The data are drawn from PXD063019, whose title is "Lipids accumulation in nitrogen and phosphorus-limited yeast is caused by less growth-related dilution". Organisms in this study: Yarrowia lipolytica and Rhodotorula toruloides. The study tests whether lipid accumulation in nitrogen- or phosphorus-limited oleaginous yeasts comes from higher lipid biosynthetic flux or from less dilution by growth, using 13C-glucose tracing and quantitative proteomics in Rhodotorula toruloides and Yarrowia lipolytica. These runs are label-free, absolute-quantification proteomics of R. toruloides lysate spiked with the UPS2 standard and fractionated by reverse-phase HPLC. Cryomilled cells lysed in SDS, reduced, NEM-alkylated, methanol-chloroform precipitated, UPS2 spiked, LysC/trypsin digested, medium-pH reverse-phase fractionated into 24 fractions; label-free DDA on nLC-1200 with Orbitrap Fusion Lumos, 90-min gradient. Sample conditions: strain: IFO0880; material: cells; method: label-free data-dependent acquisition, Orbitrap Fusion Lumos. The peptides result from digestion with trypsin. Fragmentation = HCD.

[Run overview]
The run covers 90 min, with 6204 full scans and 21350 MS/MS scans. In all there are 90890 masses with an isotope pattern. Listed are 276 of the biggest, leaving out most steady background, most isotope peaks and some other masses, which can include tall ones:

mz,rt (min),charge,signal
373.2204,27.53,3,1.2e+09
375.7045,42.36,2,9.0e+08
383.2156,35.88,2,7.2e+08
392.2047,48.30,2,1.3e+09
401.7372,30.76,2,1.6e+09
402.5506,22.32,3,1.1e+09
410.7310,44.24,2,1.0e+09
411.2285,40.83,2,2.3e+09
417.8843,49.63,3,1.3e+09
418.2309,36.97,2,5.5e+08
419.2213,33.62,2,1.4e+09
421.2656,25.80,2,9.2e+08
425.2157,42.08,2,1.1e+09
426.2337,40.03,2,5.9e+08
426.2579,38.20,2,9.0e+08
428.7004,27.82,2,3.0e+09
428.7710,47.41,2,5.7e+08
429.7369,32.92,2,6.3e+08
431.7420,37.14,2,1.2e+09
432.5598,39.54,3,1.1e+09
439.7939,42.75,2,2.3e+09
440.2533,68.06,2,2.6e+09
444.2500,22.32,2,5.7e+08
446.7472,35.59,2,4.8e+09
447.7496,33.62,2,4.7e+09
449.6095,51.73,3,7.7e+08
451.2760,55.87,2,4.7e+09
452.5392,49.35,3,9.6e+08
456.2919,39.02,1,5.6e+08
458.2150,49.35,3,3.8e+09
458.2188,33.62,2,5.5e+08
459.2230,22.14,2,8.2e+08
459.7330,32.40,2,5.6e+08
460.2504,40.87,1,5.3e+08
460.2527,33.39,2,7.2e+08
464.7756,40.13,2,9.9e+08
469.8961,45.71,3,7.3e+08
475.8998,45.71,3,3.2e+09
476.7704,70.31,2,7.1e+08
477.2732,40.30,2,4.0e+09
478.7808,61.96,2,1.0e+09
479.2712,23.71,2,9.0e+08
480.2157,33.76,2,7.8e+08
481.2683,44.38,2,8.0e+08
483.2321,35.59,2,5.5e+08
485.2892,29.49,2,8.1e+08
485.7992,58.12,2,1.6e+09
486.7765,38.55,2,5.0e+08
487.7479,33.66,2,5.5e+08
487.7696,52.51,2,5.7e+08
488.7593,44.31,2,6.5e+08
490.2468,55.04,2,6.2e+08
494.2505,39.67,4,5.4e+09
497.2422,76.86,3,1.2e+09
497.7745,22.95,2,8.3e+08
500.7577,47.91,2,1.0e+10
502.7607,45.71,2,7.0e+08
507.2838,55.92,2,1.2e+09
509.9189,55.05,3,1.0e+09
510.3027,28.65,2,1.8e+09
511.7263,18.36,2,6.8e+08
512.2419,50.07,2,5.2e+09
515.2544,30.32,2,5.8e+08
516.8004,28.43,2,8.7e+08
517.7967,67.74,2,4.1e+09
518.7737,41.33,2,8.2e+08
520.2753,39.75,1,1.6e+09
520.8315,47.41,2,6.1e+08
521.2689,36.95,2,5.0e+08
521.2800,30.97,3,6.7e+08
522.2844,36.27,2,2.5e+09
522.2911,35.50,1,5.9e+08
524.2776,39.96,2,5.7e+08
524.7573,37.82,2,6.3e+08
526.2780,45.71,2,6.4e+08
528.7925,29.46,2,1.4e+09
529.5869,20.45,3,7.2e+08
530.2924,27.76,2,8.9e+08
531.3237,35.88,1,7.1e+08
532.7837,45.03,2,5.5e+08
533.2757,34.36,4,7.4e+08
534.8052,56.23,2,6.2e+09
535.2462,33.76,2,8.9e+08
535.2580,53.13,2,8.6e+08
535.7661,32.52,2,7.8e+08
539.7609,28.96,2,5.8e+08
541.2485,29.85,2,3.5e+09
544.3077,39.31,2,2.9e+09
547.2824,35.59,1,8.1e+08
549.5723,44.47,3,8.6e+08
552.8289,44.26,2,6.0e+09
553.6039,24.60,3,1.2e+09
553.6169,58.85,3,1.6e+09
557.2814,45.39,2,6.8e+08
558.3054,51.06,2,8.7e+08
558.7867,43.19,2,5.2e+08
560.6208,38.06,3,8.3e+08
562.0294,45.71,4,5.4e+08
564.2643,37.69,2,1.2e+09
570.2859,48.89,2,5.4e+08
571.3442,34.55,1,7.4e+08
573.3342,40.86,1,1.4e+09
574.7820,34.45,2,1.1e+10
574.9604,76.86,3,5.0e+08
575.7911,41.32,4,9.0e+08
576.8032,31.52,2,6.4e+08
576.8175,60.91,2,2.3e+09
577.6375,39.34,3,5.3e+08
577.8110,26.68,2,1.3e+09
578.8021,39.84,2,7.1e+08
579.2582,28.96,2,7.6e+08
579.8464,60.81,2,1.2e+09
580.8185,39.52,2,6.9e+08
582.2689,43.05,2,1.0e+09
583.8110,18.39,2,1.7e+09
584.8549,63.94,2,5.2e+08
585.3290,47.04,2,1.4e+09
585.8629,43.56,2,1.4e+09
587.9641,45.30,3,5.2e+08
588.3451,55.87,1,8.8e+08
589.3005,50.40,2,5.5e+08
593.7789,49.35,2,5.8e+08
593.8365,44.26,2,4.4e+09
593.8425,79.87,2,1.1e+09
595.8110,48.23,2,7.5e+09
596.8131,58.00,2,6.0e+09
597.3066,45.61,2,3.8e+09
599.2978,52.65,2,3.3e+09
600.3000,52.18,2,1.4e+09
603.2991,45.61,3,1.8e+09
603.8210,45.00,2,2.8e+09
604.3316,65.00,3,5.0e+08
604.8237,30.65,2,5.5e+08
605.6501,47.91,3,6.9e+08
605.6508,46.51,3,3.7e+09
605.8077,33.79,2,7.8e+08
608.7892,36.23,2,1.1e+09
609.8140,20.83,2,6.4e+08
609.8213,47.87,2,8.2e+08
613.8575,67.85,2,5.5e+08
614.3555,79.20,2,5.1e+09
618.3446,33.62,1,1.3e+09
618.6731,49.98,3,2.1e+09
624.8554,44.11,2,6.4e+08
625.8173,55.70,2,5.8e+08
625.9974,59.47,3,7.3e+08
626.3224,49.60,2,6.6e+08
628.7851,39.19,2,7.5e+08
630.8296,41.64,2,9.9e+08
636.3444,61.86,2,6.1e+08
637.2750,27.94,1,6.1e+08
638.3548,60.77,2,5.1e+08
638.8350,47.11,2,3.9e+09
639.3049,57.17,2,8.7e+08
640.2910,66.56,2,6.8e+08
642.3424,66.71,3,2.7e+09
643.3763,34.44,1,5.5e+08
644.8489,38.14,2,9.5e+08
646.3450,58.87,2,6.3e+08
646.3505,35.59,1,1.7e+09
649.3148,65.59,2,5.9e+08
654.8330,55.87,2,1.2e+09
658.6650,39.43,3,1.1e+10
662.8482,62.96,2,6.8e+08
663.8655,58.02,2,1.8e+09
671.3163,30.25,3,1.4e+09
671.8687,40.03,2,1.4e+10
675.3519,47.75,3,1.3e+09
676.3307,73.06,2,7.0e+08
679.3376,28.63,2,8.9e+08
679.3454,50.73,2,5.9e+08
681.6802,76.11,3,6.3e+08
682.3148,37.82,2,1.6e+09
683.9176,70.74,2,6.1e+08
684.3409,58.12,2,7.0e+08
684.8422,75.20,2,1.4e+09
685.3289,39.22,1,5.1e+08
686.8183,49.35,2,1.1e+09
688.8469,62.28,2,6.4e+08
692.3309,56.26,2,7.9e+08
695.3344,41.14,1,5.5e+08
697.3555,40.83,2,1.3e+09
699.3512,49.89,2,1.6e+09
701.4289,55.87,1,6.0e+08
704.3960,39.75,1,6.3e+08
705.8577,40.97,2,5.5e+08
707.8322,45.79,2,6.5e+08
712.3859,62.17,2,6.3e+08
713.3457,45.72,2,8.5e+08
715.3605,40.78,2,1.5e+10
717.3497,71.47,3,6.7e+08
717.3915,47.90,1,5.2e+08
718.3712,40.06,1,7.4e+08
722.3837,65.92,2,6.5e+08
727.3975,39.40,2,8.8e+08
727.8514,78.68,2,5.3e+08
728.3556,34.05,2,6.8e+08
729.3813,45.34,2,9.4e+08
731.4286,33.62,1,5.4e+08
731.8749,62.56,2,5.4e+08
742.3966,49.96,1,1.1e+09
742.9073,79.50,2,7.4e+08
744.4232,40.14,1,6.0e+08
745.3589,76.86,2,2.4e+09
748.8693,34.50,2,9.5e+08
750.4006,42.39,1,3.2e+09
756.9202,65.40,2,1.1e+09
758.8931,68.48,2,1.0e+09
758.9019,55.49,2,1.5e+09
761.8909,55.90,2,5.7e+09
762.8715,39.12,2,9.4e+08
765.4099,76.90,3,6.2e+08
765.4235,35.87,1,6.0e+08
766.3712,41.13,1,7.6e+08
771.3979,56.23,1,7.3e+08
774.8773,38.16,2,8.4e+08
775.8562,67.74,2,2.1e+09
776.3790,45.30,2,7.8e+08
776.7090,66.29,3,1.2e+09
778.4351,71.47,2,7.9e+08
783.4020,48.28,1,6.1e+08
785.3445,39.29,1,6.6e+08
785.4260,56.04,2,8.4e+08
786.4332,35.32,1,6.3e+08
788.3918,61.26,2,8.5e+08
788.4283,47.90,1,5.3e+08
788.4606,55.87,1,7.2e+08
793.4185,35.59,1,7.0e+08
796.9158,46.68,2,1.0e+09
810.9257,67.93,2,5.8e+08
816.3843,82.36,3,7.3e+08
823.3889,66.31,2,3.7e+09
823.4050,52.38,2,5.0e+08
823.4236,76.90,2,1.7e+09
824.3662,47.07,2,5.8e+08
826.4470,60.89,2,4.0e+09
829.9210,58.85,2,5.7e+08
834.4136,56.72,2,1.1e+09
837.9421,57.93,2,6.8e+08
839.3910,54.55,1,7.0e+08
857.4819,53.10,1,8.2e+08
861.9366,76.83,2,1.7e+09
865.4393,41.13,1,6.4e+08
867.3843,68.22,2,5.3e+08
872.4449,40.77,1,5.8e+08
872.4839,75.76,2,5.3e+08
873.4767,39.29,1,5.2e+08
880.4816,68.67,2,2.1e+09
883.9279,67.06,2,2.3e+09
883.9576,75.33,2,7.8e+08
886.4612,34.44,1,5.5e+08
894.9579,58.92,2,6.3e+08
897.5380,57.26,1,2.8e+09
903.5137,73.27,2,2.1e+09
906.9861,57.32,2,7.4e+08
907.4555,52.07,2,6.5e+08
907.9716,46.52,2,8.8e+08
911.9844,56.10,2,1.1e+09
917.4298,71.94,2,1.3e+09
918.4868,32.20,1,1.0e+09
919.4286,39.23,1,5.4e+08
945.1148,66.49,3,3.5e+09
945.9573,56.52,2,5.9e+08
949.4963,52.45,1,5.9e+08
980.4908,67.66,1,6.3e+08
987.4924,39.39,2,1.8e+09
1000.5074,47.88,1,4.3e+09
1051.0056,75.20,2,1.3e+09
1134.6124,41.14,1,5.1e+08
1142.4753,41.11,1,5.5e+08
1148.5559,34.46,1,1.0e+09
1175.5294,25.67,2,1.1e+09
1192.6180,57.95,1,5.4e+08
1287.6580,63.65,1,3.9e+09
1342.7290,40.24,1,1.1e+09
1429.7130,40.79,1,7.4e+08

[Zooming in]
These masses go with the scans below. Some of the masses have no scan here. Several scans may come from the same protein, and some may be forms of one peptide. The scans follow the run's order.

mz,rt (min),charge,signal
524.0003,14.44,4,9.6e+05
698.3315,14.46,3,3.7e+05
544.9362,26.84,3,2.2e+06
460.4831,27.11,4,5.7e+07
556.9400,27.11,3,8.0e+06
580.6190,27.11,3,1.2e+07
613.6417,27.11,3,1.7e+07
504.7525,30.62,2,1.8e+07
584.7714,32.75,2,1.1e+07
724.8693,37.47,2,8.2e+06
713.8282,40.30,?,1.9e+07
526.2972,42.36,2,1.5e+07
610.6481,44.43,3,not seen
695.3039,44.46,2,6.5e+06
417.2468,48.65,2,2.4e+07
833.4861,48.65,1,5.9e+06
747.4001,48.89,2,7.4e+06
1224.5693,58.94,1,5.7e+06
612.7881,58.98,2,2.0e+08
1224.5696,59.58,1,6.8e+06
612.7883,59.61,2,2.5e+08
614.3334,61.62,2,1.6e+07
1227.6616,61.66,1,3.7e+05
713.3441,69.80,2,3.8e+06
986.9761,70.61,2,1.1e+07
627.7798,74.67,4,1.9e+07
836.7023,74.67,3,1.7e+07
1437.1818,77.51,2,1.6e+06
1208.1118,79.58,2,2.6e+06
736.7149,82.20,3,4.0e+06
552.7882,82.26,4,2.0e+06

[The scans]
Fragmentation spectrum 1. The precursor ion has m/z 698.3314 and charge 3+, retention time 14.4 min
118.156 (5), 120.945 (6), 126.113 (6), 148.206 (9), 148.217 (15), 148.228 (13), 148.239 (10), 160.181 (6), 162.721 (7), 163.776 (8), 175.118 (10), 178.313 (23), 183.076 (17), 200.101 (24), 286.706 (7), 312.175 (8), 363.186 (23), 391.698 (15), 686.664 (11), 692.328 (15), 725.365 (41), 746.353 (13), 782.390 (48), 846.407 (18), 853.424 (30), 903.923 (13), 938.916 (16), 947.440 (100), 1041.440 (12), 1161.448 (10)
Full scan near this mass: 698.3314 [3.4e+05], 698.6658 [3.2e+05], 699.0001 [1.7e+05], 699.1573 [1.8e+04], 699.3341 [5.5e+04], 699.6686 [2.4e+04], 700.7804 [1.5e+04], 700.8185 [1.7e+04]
Fragment annotation:
mz,ion
947.440,y18²⁺
782.390,y7
725.365,y6
853.424,y8
200.101,b2
363.186,y6²⁺
846.407,y16²⁺
183.076,b2-NH3
692.328,parent-H2O³⁺
391.698,y7²⁺
903.923,y17²⁺
746.353,y14²⁺
175.118,y1
312.175,y2
Possible peptides:
1. AQSDSLHQGSTQAGPSTQHR (90%)
Protein: FGENESH: predicted gene_1.549 protein (FGENESH: predicted gene_1.549, A0A0K3C781)

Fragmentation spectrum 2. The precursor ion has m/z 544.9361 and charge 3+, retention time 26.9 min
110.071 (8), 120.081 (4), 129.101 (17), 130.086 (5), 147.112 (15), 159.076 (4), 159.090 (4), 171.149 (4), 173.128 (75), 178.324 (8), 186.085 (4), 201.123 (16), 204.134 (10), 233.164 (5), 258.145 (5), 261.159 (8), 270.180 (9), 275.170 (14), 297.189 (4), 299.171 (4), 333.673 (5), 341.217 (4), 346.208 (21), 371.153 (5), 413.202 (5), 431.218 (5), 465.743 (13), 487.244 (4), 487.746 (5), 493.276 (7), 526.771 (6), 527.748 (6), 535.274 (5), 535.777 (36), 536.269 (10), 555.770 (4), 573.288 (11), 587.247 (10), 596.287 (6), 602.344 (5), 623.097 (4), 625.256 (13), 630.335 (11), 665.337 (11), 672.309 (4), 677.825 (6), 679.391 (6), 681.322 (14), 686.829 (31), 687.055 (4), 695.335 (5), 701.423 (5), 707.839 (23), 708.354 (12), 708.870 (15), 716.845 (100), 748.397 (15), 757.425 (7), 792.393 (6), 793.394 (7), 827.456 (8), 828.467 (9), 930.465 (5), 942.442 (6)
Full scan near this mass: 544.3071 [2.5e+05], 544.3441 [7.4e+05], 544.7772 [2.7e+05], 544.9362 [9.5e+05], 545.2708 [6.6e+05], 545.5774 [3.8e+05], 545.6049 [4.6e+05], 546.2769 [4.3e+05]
Fragment annotation: -
Possible peptides: unidentified

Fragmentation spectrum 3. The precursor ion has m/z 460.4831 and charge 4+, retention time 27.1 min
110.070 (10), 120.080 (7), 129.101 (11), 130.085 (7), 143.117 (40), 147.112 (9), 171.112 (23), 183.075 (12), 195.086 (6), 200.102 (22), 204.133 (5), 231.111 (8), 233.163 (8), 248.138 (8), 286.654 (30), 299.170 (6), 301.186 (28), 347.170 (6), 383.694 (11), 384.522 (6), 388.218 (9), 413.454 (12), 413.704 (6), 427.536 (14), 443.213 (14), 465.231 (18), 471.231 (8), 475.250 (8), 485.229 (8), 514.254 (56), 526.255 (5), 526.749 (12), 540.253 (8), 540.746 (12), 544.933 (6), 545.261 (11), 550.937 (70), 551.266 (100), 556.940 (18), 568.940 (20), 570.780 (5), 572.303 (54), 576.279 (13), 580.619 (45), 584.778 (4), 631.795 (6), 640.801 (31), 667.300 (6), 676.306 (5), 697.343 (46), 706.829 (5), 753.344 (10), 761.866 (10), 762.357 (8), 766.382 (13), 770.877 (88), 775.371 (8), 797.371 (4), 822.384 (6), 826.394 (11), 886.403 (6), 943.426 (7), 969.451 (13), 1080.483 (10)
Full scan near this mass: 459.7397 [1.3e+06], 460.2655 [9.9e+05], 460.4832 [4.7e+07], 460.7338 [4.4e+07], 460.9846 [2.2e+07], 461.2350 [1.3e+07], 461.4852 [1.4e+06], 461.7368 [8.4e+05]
Fragment annotation:
mz,ion
770.877,y14²⁺
514.254,y14³⁺
572.303,y6
697.343,y13²⁺
580.619,y16³⁺
143.117,a2
640.801,y12²⁺
286.654,y6²⁺
301.186,y3
171.112,b2
200.102,AQ internal
556.940,y15³⁺
465.231,y13³⁺
427.536,y12³⁺
576.279,y11²⁺
766.382,y8
129.101,y1-H2O
383.694,y8²⁺
826.394,y15-NH3²⁺
110.070,immonium H
761.866,y14-H2O²⁺
388.218,y4
147.112,y1
762.357,y14-NH3²⁺
475.250,y5
120.080,immonium F
130.085,y1-NH3
384.522,y11³⁺
631.795,y12-H2O²⁺
347.170,AQF internal
195.086,GH internal
299.170,b3
204.133,y2
Possible peptides:
1. VAQFIENRDGHPSSPGK (99%)
Protein: Glutamate pyruvate transaminase (FGENESH: predicted gene_10.293, A0A0K3CM97)

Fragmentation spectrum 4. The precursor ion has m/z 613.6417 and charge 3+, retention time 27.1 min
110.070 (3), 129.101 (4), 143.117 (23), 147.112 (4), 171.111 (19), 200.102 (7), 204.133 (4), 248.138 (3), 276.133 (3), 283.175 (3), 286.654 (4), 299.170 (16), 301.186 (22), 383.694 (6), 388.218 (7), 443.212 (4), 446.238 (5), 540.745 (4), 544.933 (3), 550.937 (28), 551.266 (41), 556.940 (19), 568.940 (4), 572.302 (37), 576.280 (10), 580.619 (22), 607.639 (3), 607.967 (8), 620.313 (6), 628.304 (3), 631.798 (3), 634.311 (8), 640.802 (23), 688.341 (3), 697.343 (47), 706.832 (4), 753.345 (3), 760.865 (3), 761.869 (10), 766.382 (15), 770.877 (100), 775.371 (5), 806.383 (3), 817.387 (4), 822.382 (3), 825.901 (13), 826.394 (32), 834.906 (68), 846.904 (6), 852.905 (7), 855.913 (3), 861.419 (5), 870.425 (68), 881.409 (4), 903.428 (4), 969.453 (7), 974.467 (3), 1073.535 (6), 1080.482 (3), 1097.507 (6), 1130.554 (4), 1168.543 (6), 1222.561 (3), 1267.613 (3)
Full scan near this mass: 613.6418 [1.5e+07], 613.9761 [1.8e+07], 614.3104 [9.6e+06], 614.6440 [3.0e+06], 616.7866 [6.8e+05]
Same neutral mass as scan 3, in a different charge state and at about the same time. Recurring here: that scan's y8, y8²⁺, y11²⁺, y12²⁺, y13²⁺, y14²⁺, y15³⁺ and y16³⁺.
Fragment annotation:
mz,ion
770.877,y14²⁺
834.906,y15²⁺
870.425,y16²⁺
697.343,y13²⁺
572.302,y6
826.394,y15-NH3²⁺
143.117,a2
640.802,y12²⁺
580.619,y16³⁺
301.186,y3
171.111,b2
556.940,y15³⁺
299.170,b3
766.382,y8
825.901,y15-H2O²⁺
761.869,y14-H2O²⁺
576.280,y11²⁺
607.967,parent-NH3³⁺
634.311,b11²⁺
388.218,y4
200.102,AQ internal
846.904,b16²⁺
1073.535,b9
383.694,y8²⁺
446.238,b4
861.419,y16-H2O²⁺
286.654,y6²⁺
129.101,y1-H2O
147.112,y1
881.409,y9
1130.554,b10
204.133,y2
1267.613,b11
110.070,immonium H
631.798,y12-H2O²⁺
276.133,QF internal
607.639,parent-H2O³⁺
688.341,y13-H2O²⁺
760.865,b14-H2O²⁺
248.138,QF-CO internal
283.175,y3-H2O
Possible peptides:
1. VAQFIENRDGHPSSPGK (99%)
Protein: Glutamate pyruvate transaminase (FGENESH: predicted gene_10.293, A0A0K3CM97)

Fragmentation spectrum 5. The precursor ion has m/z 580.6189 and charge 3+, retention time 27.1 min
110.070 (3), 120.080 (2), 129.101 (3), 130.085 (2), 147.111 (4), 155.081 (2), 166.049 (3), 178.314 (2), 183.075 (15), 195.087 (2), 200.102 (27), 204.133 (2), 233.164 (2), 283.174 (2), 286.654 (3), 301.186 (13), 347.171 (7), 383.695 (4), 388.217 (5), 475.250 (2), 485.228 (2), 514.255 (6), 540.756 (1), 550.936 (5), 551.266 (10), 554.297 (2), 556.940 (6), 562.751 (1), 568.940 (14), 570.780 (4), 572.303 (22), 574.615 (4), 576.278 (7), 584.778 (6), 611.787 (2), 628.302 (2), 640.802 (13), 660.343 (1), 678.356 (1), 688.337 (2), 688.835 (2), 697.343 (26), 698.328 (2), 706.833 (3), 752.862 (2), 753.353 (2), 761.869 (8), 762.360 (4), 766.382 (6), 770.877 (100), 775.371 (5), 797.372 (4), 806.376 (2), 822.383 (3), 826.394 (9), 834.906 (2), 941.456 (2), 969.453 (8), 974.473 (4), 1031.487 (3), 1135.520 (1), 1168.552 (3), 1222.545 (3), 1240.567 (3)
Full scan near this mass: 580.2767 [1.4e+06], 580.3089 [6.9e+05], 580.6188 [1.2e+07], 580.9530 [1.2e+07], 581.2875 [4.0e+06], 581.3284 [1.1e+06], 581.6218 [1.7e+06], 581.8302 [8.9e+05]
Against scan 4, the neutral mass is about 99.07 Da lighter. The two peak together, so the shorter may have broken off the longer in the ion source. Recurring here: scan 4's y8, y8²⁺, y11²⁺, y12²⁺, y13²⁺, y14²⁺, y15²⁺ and y15³⁺. Shifted by that mass: scan 4's b3 to 200.102 (b2 here), b4 to 347.171 (b3 here), b9 to 974.473 (b8 here), b10 to 1031.487 (b9 here), b11 to 1168.552 (b10 here).
Fragment annotation:
mz,ion
770.877,y14²⁺
200.102,b2
697.343,y13²⁺
572.303,y6
183.075,b2-NH3
301.186,y3
640.802,y12²⁺
826.394,y15-NH3²⁺
761.869,y14-H2O²⁺
576.278,y11²⁺
347.171,b3
584.778,b10²⁺
766.382,y8
514.255,y14³⁺
556.940,y15³⁺
388.217,y4
974.473,b8
383.695,y8²⁺
574.615,parent-H2O³⁺
797.372,b15²⁺
147.111,y1
762.360,y14-NH3²⁺
286.654,y6²⁺
1168.552,b10
1031.487,b9
129.101,y1-H2O
110.070,immonium H
130.085,y1-NH3
834.906,y15²⁺
120.080,immonium F
475.250,y5
554.297,y6-H2O
688.835,y13-NH3²⁺
195.087,GH internal
283.174,y3-H2O
688.337,y13-H2O²⁺
204.133,y2
155.081,PG internal
Possible peptides:
1. AQFIENRDGHPSSPGK (99%)
Protein: Glutamate pyruvate transaminase (FGENESH: predicted gene_10.293, A0A0K3CM97)

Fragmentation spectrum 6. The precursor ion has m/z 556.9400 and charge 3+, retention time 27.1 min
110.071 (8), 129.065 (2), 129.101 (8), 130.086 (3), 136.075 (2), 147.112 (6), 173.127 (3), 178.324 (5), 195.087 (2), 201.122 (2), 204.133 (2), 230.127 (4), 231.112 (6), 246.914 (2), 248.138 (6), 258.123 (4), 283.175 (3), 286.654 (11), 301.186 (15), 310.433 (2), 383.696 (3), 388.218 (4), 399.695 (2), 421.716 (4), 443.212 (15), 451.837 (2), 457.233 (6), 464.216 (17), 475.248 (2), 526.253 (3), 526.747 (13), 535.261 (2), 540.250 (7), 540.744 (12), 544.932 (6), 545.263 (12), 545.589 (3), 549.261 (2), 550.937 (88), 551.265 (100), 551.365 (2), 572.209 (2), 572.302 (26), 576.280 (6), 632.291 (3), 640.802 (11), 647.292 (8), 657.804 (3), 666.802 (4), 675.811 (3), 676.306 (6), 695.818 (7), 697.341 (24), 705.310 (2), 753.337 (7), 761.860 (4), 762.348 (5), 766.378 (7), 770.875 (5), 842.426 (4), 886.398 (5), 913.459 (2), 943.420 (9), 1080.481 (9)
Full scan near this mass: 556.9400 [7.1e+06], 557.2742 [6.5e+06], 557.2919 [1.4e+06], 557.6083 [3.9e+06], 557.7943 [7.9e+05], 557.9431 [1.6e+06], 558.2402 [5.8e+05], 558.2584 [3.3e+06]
Against scan 5, this peptide measures about 71.04 Da lighter. The two peak together, so the shorter may have broken off the longer in the ion source. The peaks in common include that scan's y6, y6²⁺, y8, y8²⁺, y11²⁺, y12²⁺, y13²⁺ and y14²⁺. Shifted by that mass, divided by the ion's charge: scan 5's b10²⁺ to 549.261 (b9²⁺ here), b15²⁺ to 761.860 (b14²⁺ here).
Fragment annotation:
mz,ion
551.265,parent-NH3³⁺
550.937,parent-H2O³⁺
572.302,y6
697.341,y13²⁺
301.186,y3
443.212,b7-H2O²⁺
540.744,b9-NH3²⁺
286.654,y6²⁺
640.802,y12²⁺
943.420,b8-NH3
1080.481,b9-NH3
129.101,y1-H2O
110.071,immonium H
753.337,b14-NH3²⁺
540.250,b9-H2O²⁺
766.378,y8
457.233,y5-H2O
576.280,y11²⁺
248.138,a2
676.306,b12-NH3²⁺
147.112,y1
770.875,y14²⁺
886.398,b7-NH3
388.218,y4
761.860,b14²⁺
258.123,b2-H2O
632.291,b11-H2O²⁺
675.811,b12-H2O²⁺
383.696,y8²⁺
283.175,y3-H2O
130.086,y1-NH3
195.087,GH internal
475.248,y5
549.261,b9²⁺
204.133,y2
Possible peptides:
1. QFIENRDGHPSSPGK (99%)
Protein: Glutamate pyruvate transaminase (FGENESH: predicted gene_10.293, A0A0K3CM97)

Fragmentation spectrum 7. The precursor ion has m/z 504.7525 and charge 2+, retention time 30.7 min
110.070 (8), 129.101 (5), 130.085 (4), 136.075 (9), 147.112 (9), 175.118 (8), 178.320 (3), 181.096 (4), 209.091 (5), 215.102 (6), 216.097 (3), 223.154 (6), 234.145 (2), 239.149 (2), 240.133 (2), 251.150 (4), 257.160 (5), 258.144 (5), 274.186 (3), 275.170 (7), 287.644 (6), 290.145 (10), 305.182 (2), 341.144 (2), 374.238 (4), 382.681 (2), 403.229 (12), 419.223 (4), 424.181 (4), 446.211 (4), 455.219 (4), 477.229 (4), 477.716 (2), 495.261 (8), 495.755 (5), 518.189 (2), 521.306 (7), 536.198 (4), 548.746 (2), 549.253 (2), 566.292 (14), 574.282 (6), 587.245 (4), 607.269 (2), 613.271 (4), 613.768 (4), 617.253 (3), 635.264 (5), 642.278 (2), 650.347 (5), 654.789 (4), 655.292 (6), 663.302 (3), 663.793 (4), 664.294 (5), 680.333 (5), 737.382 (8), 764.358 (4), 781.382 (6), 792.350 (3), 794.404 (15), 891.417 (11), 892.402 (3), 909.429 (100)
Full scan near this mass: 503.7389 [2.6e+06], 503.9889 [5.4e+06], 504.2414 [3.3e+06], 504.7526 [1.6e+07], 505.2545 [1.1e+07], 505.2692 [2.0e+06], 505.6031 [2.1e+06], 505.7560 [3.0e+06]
Fragment annotation:
mz,ion
909.429,y8
794.404,y7
891.417,y8-H2O
147.112,y1
737.382,y6
275.170,y2
521.306,y4
215.102,b2
129.101,y1-H2O
257.160,y2-H2O
650.347,y5
635.264,b6
258.144,y2-NH3
374.238,y3
130.085,y1-NH3
455.219,y8²⁺
446.211,y8-H2O²⁺
892.402,y8-NH3
617.253,b6-H2O
341.144,b4-H2O
607.269,a6
Possible peptides:
1. VN[Deamidated]GSEFVQK (99%)
Protein: 26S proteasome regulatory subunit 6B homolog (Rt10032_c09g3752, A0A511KIK3)

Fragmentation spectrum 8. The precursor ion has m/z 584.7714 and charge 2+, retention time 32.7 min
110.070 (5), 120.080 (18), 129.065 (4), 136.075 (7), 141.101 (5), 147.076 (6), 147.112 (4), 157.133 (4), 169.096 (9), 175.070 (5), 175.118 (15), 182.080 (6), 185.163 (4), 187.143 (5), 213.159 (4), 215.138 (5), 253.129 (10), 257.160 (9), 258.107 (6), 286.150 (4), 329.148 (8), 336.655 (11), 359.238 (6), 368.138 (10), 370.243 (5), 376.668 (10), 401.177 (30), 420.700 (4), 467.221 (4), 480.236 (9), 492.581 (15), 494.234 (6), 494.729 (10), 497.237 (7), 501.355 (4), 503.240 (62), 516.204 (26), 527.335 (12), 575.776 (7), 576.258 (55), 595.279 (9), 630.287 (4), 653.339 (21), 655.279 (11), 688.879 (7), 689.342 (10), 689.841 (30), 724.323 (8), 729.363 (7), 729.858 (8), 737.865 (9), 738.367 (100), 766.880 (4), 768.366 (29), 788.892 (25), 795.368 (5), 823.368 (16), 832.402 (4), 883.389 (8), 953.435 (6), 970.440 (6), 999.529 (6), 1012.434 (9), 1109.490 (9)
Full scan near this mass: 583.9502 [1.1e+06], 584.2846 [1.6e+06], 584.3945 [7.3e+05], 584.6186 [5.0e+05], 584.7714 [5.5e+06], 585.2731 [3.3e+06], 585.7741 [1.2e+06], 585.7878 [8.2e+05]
Fragment annotation:
mz,ion
576.258,parent-NH3²⁺
401.177,b3
768.366,y6
516.204,b4
653.339,y5
120.080,immonium F
823.368,b7-NH3
655.279,b5-NH3
336.655,b5²⁺
376.668,b6-NH3²⁺
1012.434,y8
329.148,y2
883.389,y7
136.075,immonium Y
497.237,y4
182.080,y1
494.234,b8²⁺
970.440,b8-NH3
420.700,b7²⁺
286.150,b2
Possible peptides:
1. REDDRPAFY (99%)
Protein: 26S proteasome regulatory subunit 6B homolog (Rt10032_c09g3752, A0A511KIK3)

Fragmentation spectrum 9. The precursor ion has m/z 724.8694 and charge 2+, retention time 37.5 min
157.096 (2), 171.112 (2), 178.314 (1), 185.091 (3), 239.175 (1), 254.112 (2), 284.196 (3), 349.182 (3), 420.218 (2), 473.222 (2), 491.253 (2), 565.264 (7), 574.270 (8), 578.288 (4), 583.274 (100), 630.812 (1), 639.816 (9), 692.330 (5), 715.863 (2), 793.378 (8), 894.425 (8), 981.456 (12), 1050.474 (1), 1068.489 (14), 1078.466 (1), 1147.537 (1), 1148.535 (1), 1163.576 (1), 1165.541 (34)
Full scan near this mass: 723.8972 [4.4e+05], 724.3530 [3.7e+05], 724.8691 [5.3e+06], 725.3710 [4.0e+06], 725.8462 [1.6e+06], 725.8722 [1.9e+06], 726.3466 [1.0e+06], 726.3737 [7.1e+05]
Fragment annotation:
mz,ion
583.274,y12²⁺
1165.541,y12
1068.489,y11
981.456,y10
639.816,y13²⁺
793.378,y8
894.425,y9
574.270,y12-H2O²⁺
692.330,y7
578.288,y6
185.091,PS internal
284.196,b3
349.182,y3
491.253,y5
420.218,y4
157.096,PS-CO internal
171.112,b2
715.863,parent-H2O²⁺
1148.535,y12-H2O+i
1050.474,y11-H2O
1147.537,y12-H2O
630.812,y13-H2O²⁺
Possible peptides:
1. LGLPSSTTNSAASSR (99%)
Protein: FGENESH: predicted gene_1.549 protein (FGENESH: predicted gene_1.549, A0A0K3C781)

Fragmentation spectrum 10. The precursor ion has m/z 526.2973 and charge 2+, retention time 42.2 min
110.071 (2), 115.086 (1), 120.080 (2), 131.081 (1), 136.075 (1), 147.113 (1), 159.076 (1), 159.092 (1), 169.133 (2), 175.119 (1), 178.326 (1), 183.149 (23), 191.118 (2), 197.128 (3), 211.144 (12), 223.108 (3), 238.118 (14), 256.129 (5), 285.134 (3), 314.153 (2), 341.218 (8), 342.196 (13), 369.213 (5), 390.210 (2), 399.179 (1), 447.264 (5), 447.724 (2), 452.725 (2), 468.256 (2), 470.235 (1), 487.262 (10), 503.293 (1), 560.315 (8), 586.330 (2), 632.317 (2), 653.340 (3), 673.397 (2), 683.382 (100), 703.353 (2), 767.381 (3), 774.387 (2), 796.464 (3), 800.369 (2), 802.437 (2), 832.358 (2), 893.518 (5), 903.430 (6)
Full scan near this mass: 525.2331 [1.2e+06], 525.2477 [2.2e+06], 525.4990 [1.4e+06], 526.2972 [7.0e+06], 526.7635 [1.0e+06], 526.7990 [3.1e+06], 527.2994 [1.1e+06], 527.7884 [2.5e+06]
Fragment annotation:
mz,ion
683.382,y6
183.149,PI-CO internal
238.118,b3-H2O
342.196,y6²⁺
211.144,PI internal
487.262,y4
341.218,a4
369.213,b4
256.129,b3
893.518,y8
447.264,y8²⁺
796.464,y7
197.128,PV internal
169.133,PV-CO internal
390.210,y3
586.330,y5
175.119,y1
159.076,b2
470.235,y4-NH3
131.081,a2
Possible peptides:
1. ASPIPVPNTR (99%)
Protein: Actin cytoskeleton-regulatory complex protein SLA1 (FGENESH: predicted gene_2.249, A0A0K3C6B2)

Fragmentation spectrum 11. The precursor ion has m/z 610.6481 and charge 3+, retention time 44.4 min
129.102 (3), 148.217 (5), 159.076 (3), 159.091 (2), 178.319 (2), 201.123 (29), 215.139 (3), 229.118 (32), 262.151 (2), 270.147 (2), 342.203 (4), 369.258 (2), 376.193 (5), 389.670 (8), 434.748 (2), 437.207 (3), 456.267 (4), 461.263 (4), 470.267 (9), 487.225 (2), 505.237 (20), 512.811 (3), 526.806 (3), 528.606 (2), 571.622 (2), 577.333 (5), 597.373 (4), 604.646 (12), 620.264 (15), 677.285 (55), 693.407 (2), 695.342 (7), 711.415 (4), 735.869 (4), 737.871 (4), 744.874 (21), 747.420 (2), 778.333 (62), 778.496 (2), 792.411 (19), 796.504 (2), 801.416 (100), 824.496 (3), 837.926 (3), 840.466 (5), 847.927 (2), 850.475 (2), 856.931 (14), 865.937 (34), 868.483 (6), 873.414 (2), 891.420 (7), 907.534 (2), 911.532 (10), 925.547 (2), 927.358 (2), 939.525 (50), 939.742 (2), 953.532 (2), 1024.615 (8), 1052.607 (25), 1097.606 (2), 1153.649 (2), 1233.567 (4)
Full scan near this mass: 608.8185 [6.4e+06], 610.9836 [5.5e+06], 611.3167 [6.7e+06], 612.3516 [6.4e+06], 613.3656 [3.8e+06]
Fragment annotation:
mz,ion
801.416,y15²⁺
778.333,y7
677.285,y6
939.525,b9
865.937,y16²⁺
229.118,b2
201.123,a2
1052.607,b10
744.874,y14²⁺
505.237,y4
792.411,y15-H2O²⁺
620.264,y5
856.931,y16-H2O²⁺
604.646,parent-H2O³⁺
911.532,a9
470.267,b9²⁺
389.670,y7²⁺
1024.615,a10
891.420,y8
695.342,y13²⁺
868.483,b8
376.193,y3
577.333,b11²⁺
461.263,b9-H2O²⁺
735.869,y14-H2O²⁺
597.373,b5
342.203,b3
1233.567,y12
159.076,SA internal
437.207,y8-H2O²⁺
215.139,LT internal
526.806,b10²⁺
262.151,y2
850.475,b8-H2O
873.414,y8-H2O
434.748,b8²⁺
487.225,y4-H2O
1153.649,b11
Possible peptides:
1. VELVRPSSALTGDENSR (99%)
Protein: AGC/DMPK/GEK protein kinase (AAT19DRAFT_9018, A0A2T0AJ13)

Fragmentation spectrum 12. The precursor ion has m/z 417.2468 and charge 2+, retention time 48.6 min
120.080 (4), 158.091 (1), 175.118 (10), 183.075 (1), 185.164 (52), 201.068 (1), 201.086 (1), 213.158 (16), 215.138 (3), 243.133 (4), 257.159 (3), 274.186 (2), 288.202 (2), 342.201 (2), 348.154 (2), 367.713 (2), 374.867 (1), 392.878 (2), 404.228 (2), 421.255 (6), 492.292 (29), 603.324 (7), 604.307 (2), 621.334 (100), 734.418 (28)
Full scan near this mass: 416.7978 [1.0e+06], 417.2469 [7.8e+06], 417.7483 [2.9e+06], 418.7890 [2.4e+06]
Fragment annotation:
mz,ion
621.334,y5
185.164,a2
492.292,y4
734.418,y6
213.158,b2
175.118,y1
603.324,y5-H2O
421.255,y3
120.080,immonium F
243.133,LE internal
215.138,LE-CO internal
257.159,y2-NH3
348.154,EAF internal
274.186,y2
367.713,y6²⁺
604.307,y5-NH3
342.201,b3
404.228,y3-NH3
158.091,y1-NH3
183.075,EA-H2O internal
201.086,EA internal
Possible peptides:
1. VLEAFVR (90%)
2. VIEAFVR (5%)
Leucine and isoleucine cannot be told apart here.
Protein: Nucleoporin protein Ndc1-Nup (AAT19DRAFT_15277, A0A2T0A6T4)

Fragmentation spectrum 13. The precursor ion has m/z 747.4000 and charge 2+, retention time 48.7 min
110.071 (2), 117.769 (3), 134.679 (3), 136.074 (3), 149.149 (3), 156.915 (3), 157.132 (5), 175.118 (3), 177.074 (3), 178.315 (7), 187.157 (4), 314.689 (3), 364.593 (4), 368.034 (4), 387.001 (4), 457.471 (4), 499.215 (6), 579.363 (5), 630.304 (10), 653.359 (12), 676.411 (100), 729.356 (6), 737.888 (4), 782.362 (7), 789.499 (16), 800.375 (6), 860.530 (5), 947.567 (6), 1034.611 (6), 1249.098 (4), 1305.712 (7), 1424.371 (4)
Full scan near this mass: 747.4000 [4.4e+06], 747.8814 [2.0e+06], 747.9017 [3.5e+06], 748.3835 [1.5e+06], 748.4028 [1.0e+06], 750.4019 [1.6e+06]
Fragment annotation:
mz,ion
676.411,y6
789.499,y7
653.359,y13²⁺
1305.712,y13
800.375,b9-H2O
947.567,y9
1034.611,y10
579.363,y5
860.530,y8
175.118,y1
Possible peptides:
1. STPSSSSALPPPPIR (99%)
Protein: Actin cytoskeleton-regulatory complex protein SLA1 (FGENESH: predicted gene_2.249, A0A0K3C6B2)

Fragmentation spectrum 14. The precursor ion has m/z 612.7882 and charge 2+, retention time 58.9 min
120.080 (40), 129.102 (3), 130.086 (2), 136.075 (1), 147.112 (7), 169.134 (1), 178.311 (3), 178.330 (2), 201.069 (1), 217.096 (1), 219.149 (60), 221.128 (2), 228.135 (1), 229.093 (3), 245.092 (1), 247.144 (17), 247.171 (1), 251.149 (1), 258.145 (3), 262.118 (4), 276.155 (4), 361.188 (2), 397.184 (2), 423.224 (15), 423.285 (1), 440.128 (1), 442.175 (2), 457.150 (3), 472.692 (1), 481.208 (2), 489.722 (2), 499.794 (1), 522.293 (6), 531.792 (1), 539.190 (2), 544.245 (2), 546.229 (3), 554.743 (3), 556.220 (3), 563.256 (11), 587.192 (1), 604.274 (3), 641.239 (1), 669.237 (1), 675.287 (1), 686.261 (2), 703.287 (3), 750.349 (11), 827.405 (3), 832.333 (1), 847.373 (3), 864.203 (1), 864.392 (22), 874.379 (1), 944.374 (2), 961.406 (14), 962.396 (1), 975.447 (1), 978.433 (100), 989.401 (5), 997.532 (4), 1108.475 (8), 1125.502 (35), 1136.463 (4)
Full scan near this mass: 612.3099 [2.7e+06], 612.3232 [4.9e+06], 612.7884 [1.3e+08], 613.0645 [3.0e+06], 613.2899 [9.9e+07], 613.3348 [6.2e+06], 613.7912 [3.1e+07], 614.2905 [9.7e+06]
Fragment annotation:
mz,ion
978.433,y7
219.149,a2
120.080,immonium F
1125.502,y8
864.392,y6
247.144,b2
423.224,y3
961.406,y7-NH3
563.256,y8²⁺
750.349,y5
1108.475,y8-NH3
147.112,y1
522.293,y4
276.155,y2
262.118,FN internal
556.220,NNC[Nethylmaleimide]V internal
703.287,b5
457.150,NNC[Nethylmaleimide] internal
258.145,y2-H2O
129.102,y1-H2O
554.743,y8-NH3²⁺
847.373,y6-NH3
604.274,parent-NH3²⁺
229.093,NN internal
361.188,b3
130.086,y1-NH3
686.261,b5-NH3
442.175,NC[Nethylmaleimide]V internal
489.722,y7²⁺
481.208,y7-NH3²⁺
675.287,a5
Possible peptides:
1. VFNNC[Nethylmaleimide]VFEK (99%)
Protein: NADH-ubiquinone oxidoreductase (AAT19DRAFT_15947, A0A061AH69)

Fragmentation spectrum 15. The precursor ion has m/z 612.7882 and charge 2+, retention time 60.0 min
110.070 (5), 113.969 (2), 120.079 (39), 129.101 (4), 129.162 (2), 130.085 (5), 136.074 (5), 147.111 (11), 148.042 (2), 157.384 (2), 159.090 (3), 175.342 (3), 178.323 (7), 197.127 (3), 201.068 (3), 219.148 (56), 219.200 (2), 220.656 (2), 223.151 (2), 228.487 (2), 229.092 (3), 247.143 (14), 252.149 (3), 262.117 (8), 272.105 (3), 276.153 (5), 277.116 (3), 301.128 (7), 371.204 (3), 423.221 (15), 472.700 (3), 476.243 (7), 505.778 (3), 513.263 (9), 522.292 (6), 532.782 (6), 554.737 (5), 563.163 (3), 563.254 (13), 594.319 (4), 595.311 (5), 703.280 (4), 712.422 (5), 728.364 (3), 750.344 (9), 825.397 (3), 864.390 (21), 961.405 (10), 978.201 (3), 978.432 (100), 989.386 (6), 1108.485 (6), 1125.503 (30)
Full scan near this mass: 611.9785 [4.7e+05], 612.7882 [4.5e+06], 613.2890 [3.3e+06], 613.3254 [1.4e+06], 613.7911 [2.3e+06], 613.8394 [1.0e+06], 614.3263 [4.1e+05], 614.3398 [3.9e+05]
The same precursor as scan 14. Recurring here: that scan's y2, y3, y4, y5, y6, y7, y8 and y8²⁺.
Fragment annotation:
mz,ion
978.432,y7
219.148,a2
120.079,immonium F
1125.503,y8
864.390,y6
423.221,y3
247.143,b2
563.254,y8²⁺
147.111,y1
961.405,y7-NH3
750.344,y5
262.117,FN internal
1108.485,y8-NH3
522.292,y4
554.737,y8-NH3²⁺
276.153,y2
130.085,y1-NH3
129.101,y1-H2O
703.280,b5
229.092,NN internal
277.116,FE internal
Possible peptides:
1. VFNNC[Nethylmaleimide]VFEK (99%)
Protein: NADH-ubiquinone oxidoreductase (AAT19DRAFT_15947, A0A061AH69)

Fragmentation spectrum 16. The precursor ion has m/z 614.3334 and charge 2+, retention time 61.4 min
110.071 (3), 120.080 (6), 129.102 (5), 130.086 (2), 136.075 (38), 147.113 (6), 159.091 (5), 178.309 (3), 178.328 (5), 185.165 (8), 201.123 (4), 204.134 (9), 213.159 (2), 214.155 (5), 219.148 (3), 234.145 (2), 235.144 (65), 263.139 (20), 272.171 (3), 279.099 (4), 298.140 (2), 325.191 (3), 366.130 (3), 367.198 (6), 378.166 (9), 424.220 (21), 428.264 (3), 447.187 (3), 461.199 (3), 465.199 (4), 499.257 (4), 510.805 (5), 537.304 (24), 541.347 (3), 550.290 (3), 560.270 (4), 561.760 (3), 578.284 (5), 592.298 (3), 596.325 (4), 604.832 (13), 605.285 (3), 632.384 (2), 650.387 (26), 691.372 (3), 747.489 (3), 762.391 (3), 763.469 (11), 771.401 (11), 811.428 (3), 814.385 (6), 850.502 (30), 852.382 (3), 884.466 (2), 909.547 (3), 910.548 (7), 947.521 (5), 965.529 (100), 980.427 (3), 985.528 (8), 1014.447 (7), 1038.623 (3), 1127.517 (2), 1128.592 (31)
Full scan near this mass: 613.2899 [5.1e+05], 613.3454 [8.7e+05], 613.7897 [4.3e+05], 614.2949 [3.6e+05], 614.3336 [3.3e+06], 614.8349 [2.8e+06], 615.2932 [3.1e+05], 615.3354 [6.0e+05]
Fragment annotation:
mz,ion
965.529,y9
235.144,a2
136.075,immonium Y
1128.592,y10
850.502,y8
650.387,y6
537.304,y5
424.220,y4
263.139,b2
763.469,y7
204.134,y2
378.166,b3
367.198,y3
147.113,y1
129.102,y1-H2O
947.521,y9-H2O
578.284,b5
201.123,SL internal
279.099,YD internal
465.199,b4
560.270,b5-H2O
550.290,a5
447.187,b4-H2O
691.372,b6
366.130,YDS internal
130.086,y1-NH3
Possible peptides:
1. VYDSLIIGYGK (99%)
Protein: RHTO0S14e03070g1_1 (RHTO0S_14e03070g, A0A061BDF3)

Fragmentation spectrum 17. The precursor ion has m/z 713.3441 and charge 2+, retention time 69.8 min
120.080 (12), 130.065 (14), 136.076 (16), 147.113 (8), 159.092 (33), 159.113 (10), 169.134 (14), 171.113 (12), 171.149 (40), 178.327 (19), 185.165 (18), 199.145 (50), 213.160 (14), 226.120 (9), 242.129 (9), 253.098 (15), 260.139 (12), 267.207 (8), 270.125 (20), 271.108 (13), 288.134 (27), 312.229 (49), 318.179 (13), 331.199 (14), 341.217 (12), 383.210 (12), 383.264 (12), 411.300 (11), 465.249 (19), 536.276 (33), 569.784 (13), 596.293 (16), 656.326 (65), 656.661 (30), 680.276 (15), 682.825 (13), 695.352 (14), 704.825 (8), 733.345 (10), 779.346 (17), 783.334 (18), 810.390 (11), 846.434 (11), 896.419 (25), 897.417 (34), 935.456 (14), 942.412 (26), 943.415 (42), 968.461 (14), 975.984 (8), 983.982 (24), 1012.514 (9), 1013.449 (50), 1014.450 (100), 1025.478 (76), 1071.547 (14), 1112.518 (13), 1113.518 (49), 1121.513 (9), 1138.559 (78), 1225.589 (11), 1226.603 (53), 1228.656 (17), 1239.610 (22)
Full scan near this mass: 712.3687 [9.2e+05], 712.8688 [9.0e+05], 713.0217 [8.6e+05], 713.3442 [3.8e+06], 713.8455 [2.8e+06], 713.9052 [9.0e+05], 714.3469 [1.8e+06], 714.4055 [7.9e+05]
Fragment annotation:
mz,ion
1138.559,y11
1025.478,y10
897.417,y8
159.092,immonium W
288.134,b2
1239.610,y12
270.125,b2-H2O
465.249,y4
596.293,y5
695.352,y6
968.461,y9
318.179,y3
569.784,y11²⁺
260.139,a2
120.080,immonium F
383.210,b3-H2O
810.390,y7
704.825,parent-NH3²⁺
147.113,y1
Possible peptides:
1. WTLGASDVMFNGK (99%)
Protein: Tafazzin family protein (AAT19DRAFT_16474, A0A2T0A3H4)

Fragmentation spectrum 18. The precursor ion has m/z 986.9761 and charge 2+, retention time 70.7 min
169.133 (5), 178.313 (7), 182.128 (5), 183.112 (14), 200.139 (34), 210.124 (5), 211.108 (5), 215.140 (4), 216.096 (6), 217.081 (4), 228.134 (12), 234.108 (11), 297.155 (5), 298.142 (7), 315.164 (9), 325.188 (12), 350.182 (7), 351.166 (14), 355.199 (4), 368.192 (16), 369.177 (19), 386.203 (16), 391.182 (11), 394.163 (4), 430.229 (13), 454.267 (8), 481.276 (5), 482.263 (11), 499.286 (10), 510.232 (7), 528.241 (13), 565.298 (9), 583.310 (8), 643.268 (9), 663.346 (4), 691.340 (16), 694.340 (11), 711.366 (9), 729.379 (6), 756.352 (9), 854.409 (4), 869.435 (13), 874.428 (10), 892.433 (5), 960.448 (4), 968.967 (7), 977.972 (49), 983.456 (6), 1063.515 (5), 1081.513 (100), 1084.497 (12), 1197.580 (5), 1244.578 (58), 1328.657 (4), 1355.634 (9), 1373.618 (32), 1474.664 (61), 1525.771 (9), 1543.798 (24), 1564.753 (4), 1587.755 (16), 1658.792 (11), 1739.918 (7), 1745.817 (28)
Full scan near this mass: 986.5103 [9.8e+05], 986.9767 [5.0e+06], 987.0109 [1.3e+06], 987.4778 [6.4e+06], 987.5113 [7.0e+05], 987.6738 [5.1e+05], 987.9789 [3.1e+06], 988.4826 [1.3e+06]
Fragment annotation:
mz,ion
1081.513,y10
1474.664,y13
1244.578,y11
977.972,parent-H2O²⁺
200.139,a2
1373.618,y12
1745.817,y16
369.177,b4-NH3
691.340,PDLLDH internal
386.203,b4
1587.755,y14
368.192,b4-H2O
869.435,y8
528.241,y5
228.134,b2
482.263,b5-NH3
391.182,y4
1658.792,y15
874.428,b8-H2O
499.286,b5
643.268,y6
711.366,b7-H2O
315.164,b3
756.352,y7
583.310,b6-NH3
298.142,b3-NH3
510.232,y5-H2O
729.379,b7
210.124,b2-H2O
211.108,b2-NH3
297.155,b3-H2O
481.276,b5-H2O
892.433,b8
1564.753,b14-H2O
394.163,TEY internal
215.140,LT internal
Possible peptides:
1. QVSALTEYPDLLDHPSTS (99%)
Protein: Glutamate pyruvate transaminase (FGENESH: predicted gene_10.293, A0A0K3CM97)

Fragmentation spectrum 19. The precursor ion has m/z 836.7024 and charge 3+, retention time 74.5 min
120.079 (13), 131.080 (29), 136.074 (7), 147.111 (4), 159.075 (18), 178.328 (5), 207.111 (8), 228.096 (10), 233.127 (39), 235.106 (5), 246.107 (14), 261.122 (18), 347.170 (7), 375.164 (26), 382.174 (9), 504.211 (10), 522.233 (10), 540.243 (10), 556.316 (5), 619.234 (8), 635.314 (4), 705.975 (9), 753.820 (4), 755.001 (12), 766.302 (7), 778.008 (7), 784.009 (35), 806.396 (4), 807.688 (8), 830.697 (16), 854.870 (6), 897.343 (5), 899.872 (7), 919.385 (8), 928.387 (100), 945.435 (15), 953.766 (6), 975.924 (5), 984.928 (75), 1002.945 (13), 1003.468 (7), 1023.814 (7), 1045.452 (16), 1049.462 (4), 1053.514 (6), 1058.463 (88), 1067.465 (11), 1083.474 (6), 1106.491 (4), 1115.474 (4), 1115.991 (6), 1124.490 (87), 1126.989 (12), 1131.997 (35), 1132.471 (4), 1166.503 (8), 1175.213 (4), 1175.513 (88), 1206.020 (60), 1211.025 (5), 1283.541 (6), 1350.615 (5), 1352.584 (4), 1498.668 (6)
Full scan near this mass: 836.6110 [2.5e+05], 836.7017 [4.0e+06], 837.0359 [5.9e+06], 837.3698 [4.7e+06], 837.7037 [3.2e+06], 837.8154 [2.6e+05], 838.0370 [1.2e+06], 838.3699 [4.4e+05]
Fragment annotation:
mz,ion
928.387,y15²⁺
1058.463,y17²⁺
1175.513,y19²⁺
984.928,y16²⁺
233.127,PY-CO internal
784.009,y19³⁺
1131.997,y18²⁺
131.080,a2
375.164,b4-H2O
261.122,PY internal
159.075,b2
830.697,parent-H2O³⁺
246.107,b3
120.079,immonium F
755.001,y18³⁺
228.096,b3-H2O
540.243,b5
522.233,b5-H2O
382.174,SFF internal
919.385,y15-H2O²⁺
207.111,SF-CO internal
1166.503,y19-H2O²⁺
807.688,y20³⁺
619.234,PYNED internal
766.302,PYNEDF internal
136.074,immonium Y
899.872,y14²⁺
1211.025,y20²⁺
235.106,SF internal
975.924,y16-H2O²⁺
147.111,y1
635.314,b6-H2O
753.820,y12²⁺
1049.462,y17-H2O²⁺
Possible peptides:
1. SASFFLGEYCKPYNEDFM[Oxidation]LCK (90%)
Protein: NADH-ubiquinone oxidoreductase (AAT19DRAFT_15947, A0A061AH69)

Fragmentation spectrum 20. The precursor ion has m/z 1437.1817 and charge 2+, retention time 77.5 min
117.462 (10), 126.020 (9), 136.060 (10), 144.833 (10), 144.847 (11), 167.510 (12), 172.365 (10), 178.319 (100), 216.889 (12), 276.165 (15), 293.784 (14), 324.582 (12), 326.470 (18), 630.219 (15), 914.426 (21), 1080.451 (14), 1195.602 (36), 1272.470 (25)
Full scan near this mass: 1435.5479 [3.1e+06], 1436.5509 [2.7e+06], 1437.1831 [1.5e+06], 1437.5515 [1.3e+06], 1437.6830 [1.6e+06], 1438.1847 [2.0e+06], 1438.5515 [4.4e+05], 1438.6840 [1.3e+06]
Fragment annotation:
mz,ion
1195.602,y11
914.426,y8
276.165,y2
Possible peptides:
1. SPSSSSLPFAQSSVANMPAISYSSVDTR (60%)
Protein: BY PROTMAP: gi|472584707|gb|EMS22293.1| Zn(2)-C7 fungal-type transcription factor [Rhodosporidium toruloides NP11] (FGENESH: predicted gene_5.451, A0A0K3CEU7), if the peptide is right

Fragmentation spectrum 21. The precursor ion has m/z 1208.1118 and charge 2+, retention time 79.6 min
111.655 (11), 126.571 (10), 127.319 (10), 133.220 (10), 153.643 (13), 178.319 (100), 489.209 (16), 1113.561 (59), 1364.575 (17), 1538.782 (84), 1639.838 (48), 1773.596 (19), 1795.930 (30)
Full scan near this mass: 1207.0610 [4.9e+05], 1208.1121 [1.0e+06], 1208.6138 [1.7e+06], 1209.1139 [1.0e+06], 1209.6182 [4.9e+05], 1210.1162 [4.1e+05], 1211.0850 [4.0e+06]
Fragment annotation:
mz,ion
1538.782,y14
1113.561,y10
1639.838,y15
1795.930,y17
489.209,b5-H2O
Possible peptides:
1. TYNGAIGVTPSLQPC[Nethylmaleimide]GTVLEAAK (60%)
Protein: Alkaline phosphatase (FGENESH: predicted gene_3.582, A0A0K3CCL1), if the peptide is right

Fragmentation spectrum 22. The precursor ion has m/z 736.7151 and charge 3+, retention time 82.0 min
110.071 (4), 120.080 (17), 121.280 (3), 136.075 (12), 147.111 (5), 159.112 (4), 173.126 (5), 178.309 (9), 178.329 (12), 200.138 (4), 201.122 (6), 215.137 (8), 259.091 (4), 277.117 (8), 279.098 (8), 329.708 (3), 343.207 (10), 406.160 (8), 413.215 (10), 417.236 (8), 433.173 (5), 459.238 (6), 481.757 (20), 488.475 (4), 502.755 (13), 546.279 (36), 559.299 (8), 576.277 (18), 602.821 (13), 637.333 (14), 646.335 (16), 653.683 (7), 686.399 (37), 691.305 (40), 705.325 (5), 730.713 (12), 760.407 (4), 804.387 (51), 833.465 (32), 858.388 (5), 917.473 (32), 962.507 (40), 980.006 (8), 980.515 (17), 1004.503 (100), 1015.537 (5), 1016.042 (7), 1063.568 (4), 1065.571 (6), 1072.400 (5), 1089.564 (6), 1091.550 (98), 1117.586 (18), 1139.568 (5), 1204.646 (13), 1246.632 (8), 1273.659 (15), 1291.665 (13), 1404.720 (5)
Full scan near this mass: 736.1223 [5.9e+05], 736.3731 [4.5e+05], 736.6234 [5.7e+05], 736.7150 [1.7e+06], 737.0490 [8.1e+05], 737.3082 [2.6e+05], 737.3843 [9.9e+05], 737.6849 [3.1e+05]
Fragment annotation:
mz,ion
1004.503,y8
1091.550,b9
804.387,y6
962.507,b8
691.305,y5
686.399,b6
546.279,b9²⁺
833.465,b7
917.473,y7
481.757,b8²⁺
576.277,y4
1117.586,y9
120.080,immonium F
646.335,b11²⁺
1273.659,b11-H2O
637.333,b11-H2O²⁺
1291.665,b11
502.755,y8²⁺
1204.646,b10
602.821,b10²⁺
730.713,parent-H2O³⁺
136.075,immonium Y
343.207,b3
413.215,y3
1246.632,y10
277.117,FE internal
279.098,DY internal
406.160,FEE internal
559.299,y9²⁺
417.236,b7²⁺
201.122,IS internal
459.238,y7²⁺
147.111,y1
173.126,IS-CO internal
259.091,EE internal
159.112,a2
110.071,immonium H
Possible peptides:
1. SVRPFVFEEISLLDYHEK (99%)
Protein: Double-strand break repair protein (FGENESH: predicted gene_8.427, A0A0K3CNF6)

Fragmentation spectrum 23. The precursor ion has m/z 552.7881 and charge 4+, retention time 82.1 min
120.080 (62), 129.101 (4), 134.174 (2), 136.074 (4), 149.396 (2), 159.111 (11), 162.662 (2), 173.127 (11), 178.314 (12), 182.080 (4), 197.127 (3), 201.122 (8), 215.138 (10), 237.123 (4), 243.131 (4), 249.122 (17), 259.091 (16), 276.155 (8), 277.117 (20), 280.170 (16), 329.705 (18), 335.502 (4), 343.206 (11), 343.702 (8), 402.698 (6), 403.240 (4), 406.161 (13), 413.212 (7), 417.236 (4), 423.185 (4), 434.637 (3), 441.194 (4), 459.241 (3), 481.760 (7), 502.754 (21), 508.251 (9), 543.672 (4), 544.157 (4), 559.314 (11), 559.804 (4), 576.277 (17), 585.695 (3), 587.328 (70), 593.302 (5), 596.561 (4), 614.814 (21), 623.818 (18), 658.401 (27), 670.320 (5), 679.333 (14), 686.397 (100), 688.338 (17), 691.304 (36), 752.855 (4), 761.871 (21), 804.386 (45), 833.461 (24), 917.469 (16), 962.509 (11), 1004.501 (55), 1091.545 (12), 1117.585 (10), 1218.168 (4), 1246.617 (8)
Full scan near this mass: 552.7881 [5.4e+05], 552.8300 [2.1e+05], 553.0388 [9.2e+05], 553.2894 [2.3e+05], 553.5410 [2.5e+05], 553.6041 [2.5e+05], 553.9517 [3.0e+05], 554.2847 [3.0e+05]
Same neutral mass as scan 22, at another charge and at about the same time. Shared peaks include that scan's y5, y6, y7, y7²⁺, y8, y8²⁺, y9 and y10.
Fragment annotation:
mz,ion
686.397,b6
587.328,b5
120.080,immonium F
1004.501,y8
804.386,y6
691.304,y5
658.401,a6
833.461,b7
614.814,y10-H2O²⁺
761.871,y12²⁺
502.754,y8²⁺
277.117,FE internal
623.818,y10²⁺
249.122,FE-CO internal
576.277,y4
688.338,y11²⁺
917.469,y7
259.091,EE internal
679.333,y11-H2O²⁺
406.161,FEE internal
1091.545,b9
962.509,b8
159.111,a2
173.127,IS-CO internal
343.206,b3
1117.585,y9
215.138,EI-CO internal
508.251,y12³⁺
343.702,b6²⁺
1246.617,y10
201.122,IS internal
276.155,y2
413.212,y3
481.760,b8²⁺
402.698,y6²⁺
243.131,EI internal
417.236,b7²⁺
136.074,immonium Y
129.101,y1-H2O
335.502,y8³⁺
459.241,y7²⁺
Possible peptides:
1. SVRPFVFEEISLLDYHEK (99%)
Protein: Double-strand break repair protein (FGENESH: predicted gene_8.427, A0A0K3CNF6)

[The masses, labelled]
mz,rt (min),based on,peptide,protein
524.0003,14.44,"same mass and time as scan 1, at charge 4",AQSDSLHQGSTQAGPSTQHR,FGENESH: predicted gene_1.549 protein (A0A0K3C781)
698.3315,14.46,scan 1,AQSDSLHQGSTQAGPSTQHR,FGENESH: predicted gene_1.549 protein (A0A0K3C781)
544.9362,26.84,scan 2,unassigned,-
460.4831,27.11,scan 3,VAQFIENRDGHPSSPGK,Glutamate pyruvate transaminase (A0A0K3CM97)
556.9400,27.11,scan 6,QFIENRDGHPSSPGK,Glutamate pyruvate transaminase (A0A0K3CM97)
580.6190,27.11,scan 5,AQFIENRDGHPSSPGK,Glutamate pyruvate transaminase (A0A0K3CM97)
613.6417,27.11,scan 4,VAQFIENRDGHPSSPGK,Glutamate pyruvate transaminase (A0A0K3CM97)
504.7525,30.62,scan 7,VN[Deamidated]GSEFVQK,26S proteasome regulatory subunit 6B homolog (A0A511KIK3)
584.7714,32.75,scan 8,REDDRPAFY,26S proteasome regulatory subunit 6B homolog (A0A511KIK3)
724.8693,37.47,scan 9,LGLPSSTTNSAASSR,FGENESH: predicted gene_1.549 protein (A0A0K3C781)
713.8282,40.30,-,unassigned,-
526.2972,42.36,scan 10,ASPIPVPNTR,Actin cytoskeleton-regulatory complex protein SLA1 (A0A0K3C6B2)
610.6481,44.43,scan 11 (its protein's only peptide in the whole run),VELVRPSSALTGDENSR,AGC/DMPK/GEK protein kinase (A0A2T0AJ13) (rests on one peptide)
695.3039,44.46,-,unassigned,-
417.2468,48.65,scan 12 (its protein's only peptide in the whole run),VLEAFVR,Nucleoporin protein Ndc1-Nup (A0A2T0A6T4) (rests on one peptide)
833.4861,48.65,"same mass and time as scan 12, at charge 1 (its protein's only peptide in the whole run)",VLEAFVR,Nucleoporin protein Ndc1-Nup (A0A2T0A6T4) (rests on one peptide)
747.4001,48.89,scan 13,STPSSSSALPPPPIR,Actin cytoskeleton-regulatory complex protein SLA1 (A0A0K3C6B2)
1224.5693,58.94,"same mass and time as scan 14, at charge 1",VFNNC[Nethylmaleimide]VFEK,NADH-ubiquinone oxidoreductase (A0A061AH69)
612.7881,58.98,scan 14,VFNNC[Nethylmaleimide]VFEK,NADH-ubiquinone oxidoreductase (A0A061AH69)
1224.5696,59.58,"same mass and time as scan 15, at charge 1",VFNNC[Nethylmaleimide]VFEK,NADH-ubiquinone oxidoreductase (A0A061AH69)
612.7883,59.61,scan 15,VFNNC[Nethylmaleimide]VFEK,NADH-ubiquinone oxidoreductase (A0A061AH69)
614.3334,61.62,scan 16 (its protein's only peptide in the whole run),VYDSLIIGYGK,RHTO0S14e03070g1_1 (A0A061BDF3) (rests on one peptide)
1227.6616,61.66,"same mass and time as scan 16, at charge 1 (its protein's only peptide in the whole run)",VYDSLIIGYGK,RHTO0S14e03070g1_1 (A0A061BDF3) (rests on one peptide)
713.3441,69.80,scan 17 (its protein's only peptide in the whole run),WTLGASDVMFNGK,Tafazzin family protein (A0A2T0A3H4) (rests on one peptide)
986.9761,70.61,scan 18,QVSALTEYPDLLDHPSTS,Glutamate pyruvate transaminase (A0A0K3CM97)
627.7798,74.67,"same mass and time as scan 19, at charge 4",SASFFLGEYCKPYNEDFM[Oxidation]LCK,NADH-ubiquinone oxidoreductase (A0A061AH69)
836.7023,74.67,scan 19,SASFFLGEYCKPYNEDFM[Oxidation]LCK,NADH-ubiquinone oxidoreductase (A0A061AH69)
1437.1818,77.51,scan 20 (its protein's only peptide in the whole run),SPSSSSLPFAQSSVANMPAISYSSVDTR (uncertain),"BY PROTMAP: gi|472584707|gb|EMS22293.1| Zn(2)-C7 fungal-type transcription factor [Rhodosporidium toruloides NP11] (A0A0K3CEU7), if the peptide is right (rests on one peptide)"
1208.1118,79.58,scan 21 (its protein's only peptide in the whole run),TYNGAIGVTPSLQPC[Nethylmaleimide]GTVLEAAK (uncertain),"Alkaline phosphatase (A0A0K3CCL1), if the peptide is right (rests on one peptide)"
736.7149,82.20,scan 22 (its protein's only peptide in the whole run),SVRPFVFEEISLLDYHEK,Double-strand break repair protein (A0A0K3CNF6) (rests on one peptide)
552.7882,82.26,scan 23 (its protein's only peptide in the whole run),SVRPFVFEEISLLDYHEK,Double-strand break repair protein (A0A0K3CNF6) (rests on one peptide)

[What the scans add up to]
- Scans 1 and 9: 2 peptides of FGENESH: predicted gene_1.549 protein (FGENESH: predicted gene_1.549, A0A0K3C781). These scans cover residues 67-86 and 304-318 of its 908 residues.
- Scans 3, 4, 5, 6 and 18: 4 peptides of Glutamate pyruvate transaminase (FGENESH: predicted gene_10.293, A0A0K3CM97). These scans cover residues 122-139 and 176-192 of its 531 residues.
- Scans 7 and 8: 2 peptides of 26S proteasome regulatory subunit 6B homolog (Rt10032_c09g3752, A0A511KIK3). These scans cover residues 225-233 and 404-412 of its 413 residues.
- Scans 10 and 13: 2 peptides of Actin cytoskeleton-regulatory complex protein SLA1 (FGENESH: predicted gene_2.249, A0A0K3C6B2). These scans cover residues 346-360 and 556-565 of its 1270 residues.
- Scans 14, 15 and 19: 2 peptides of NADH-ubiquinone oxidoreductase (AAT19DRAFT_15947, A0A061AH69). These scans cover residues 39-59 and 117-125 of its 155 residues.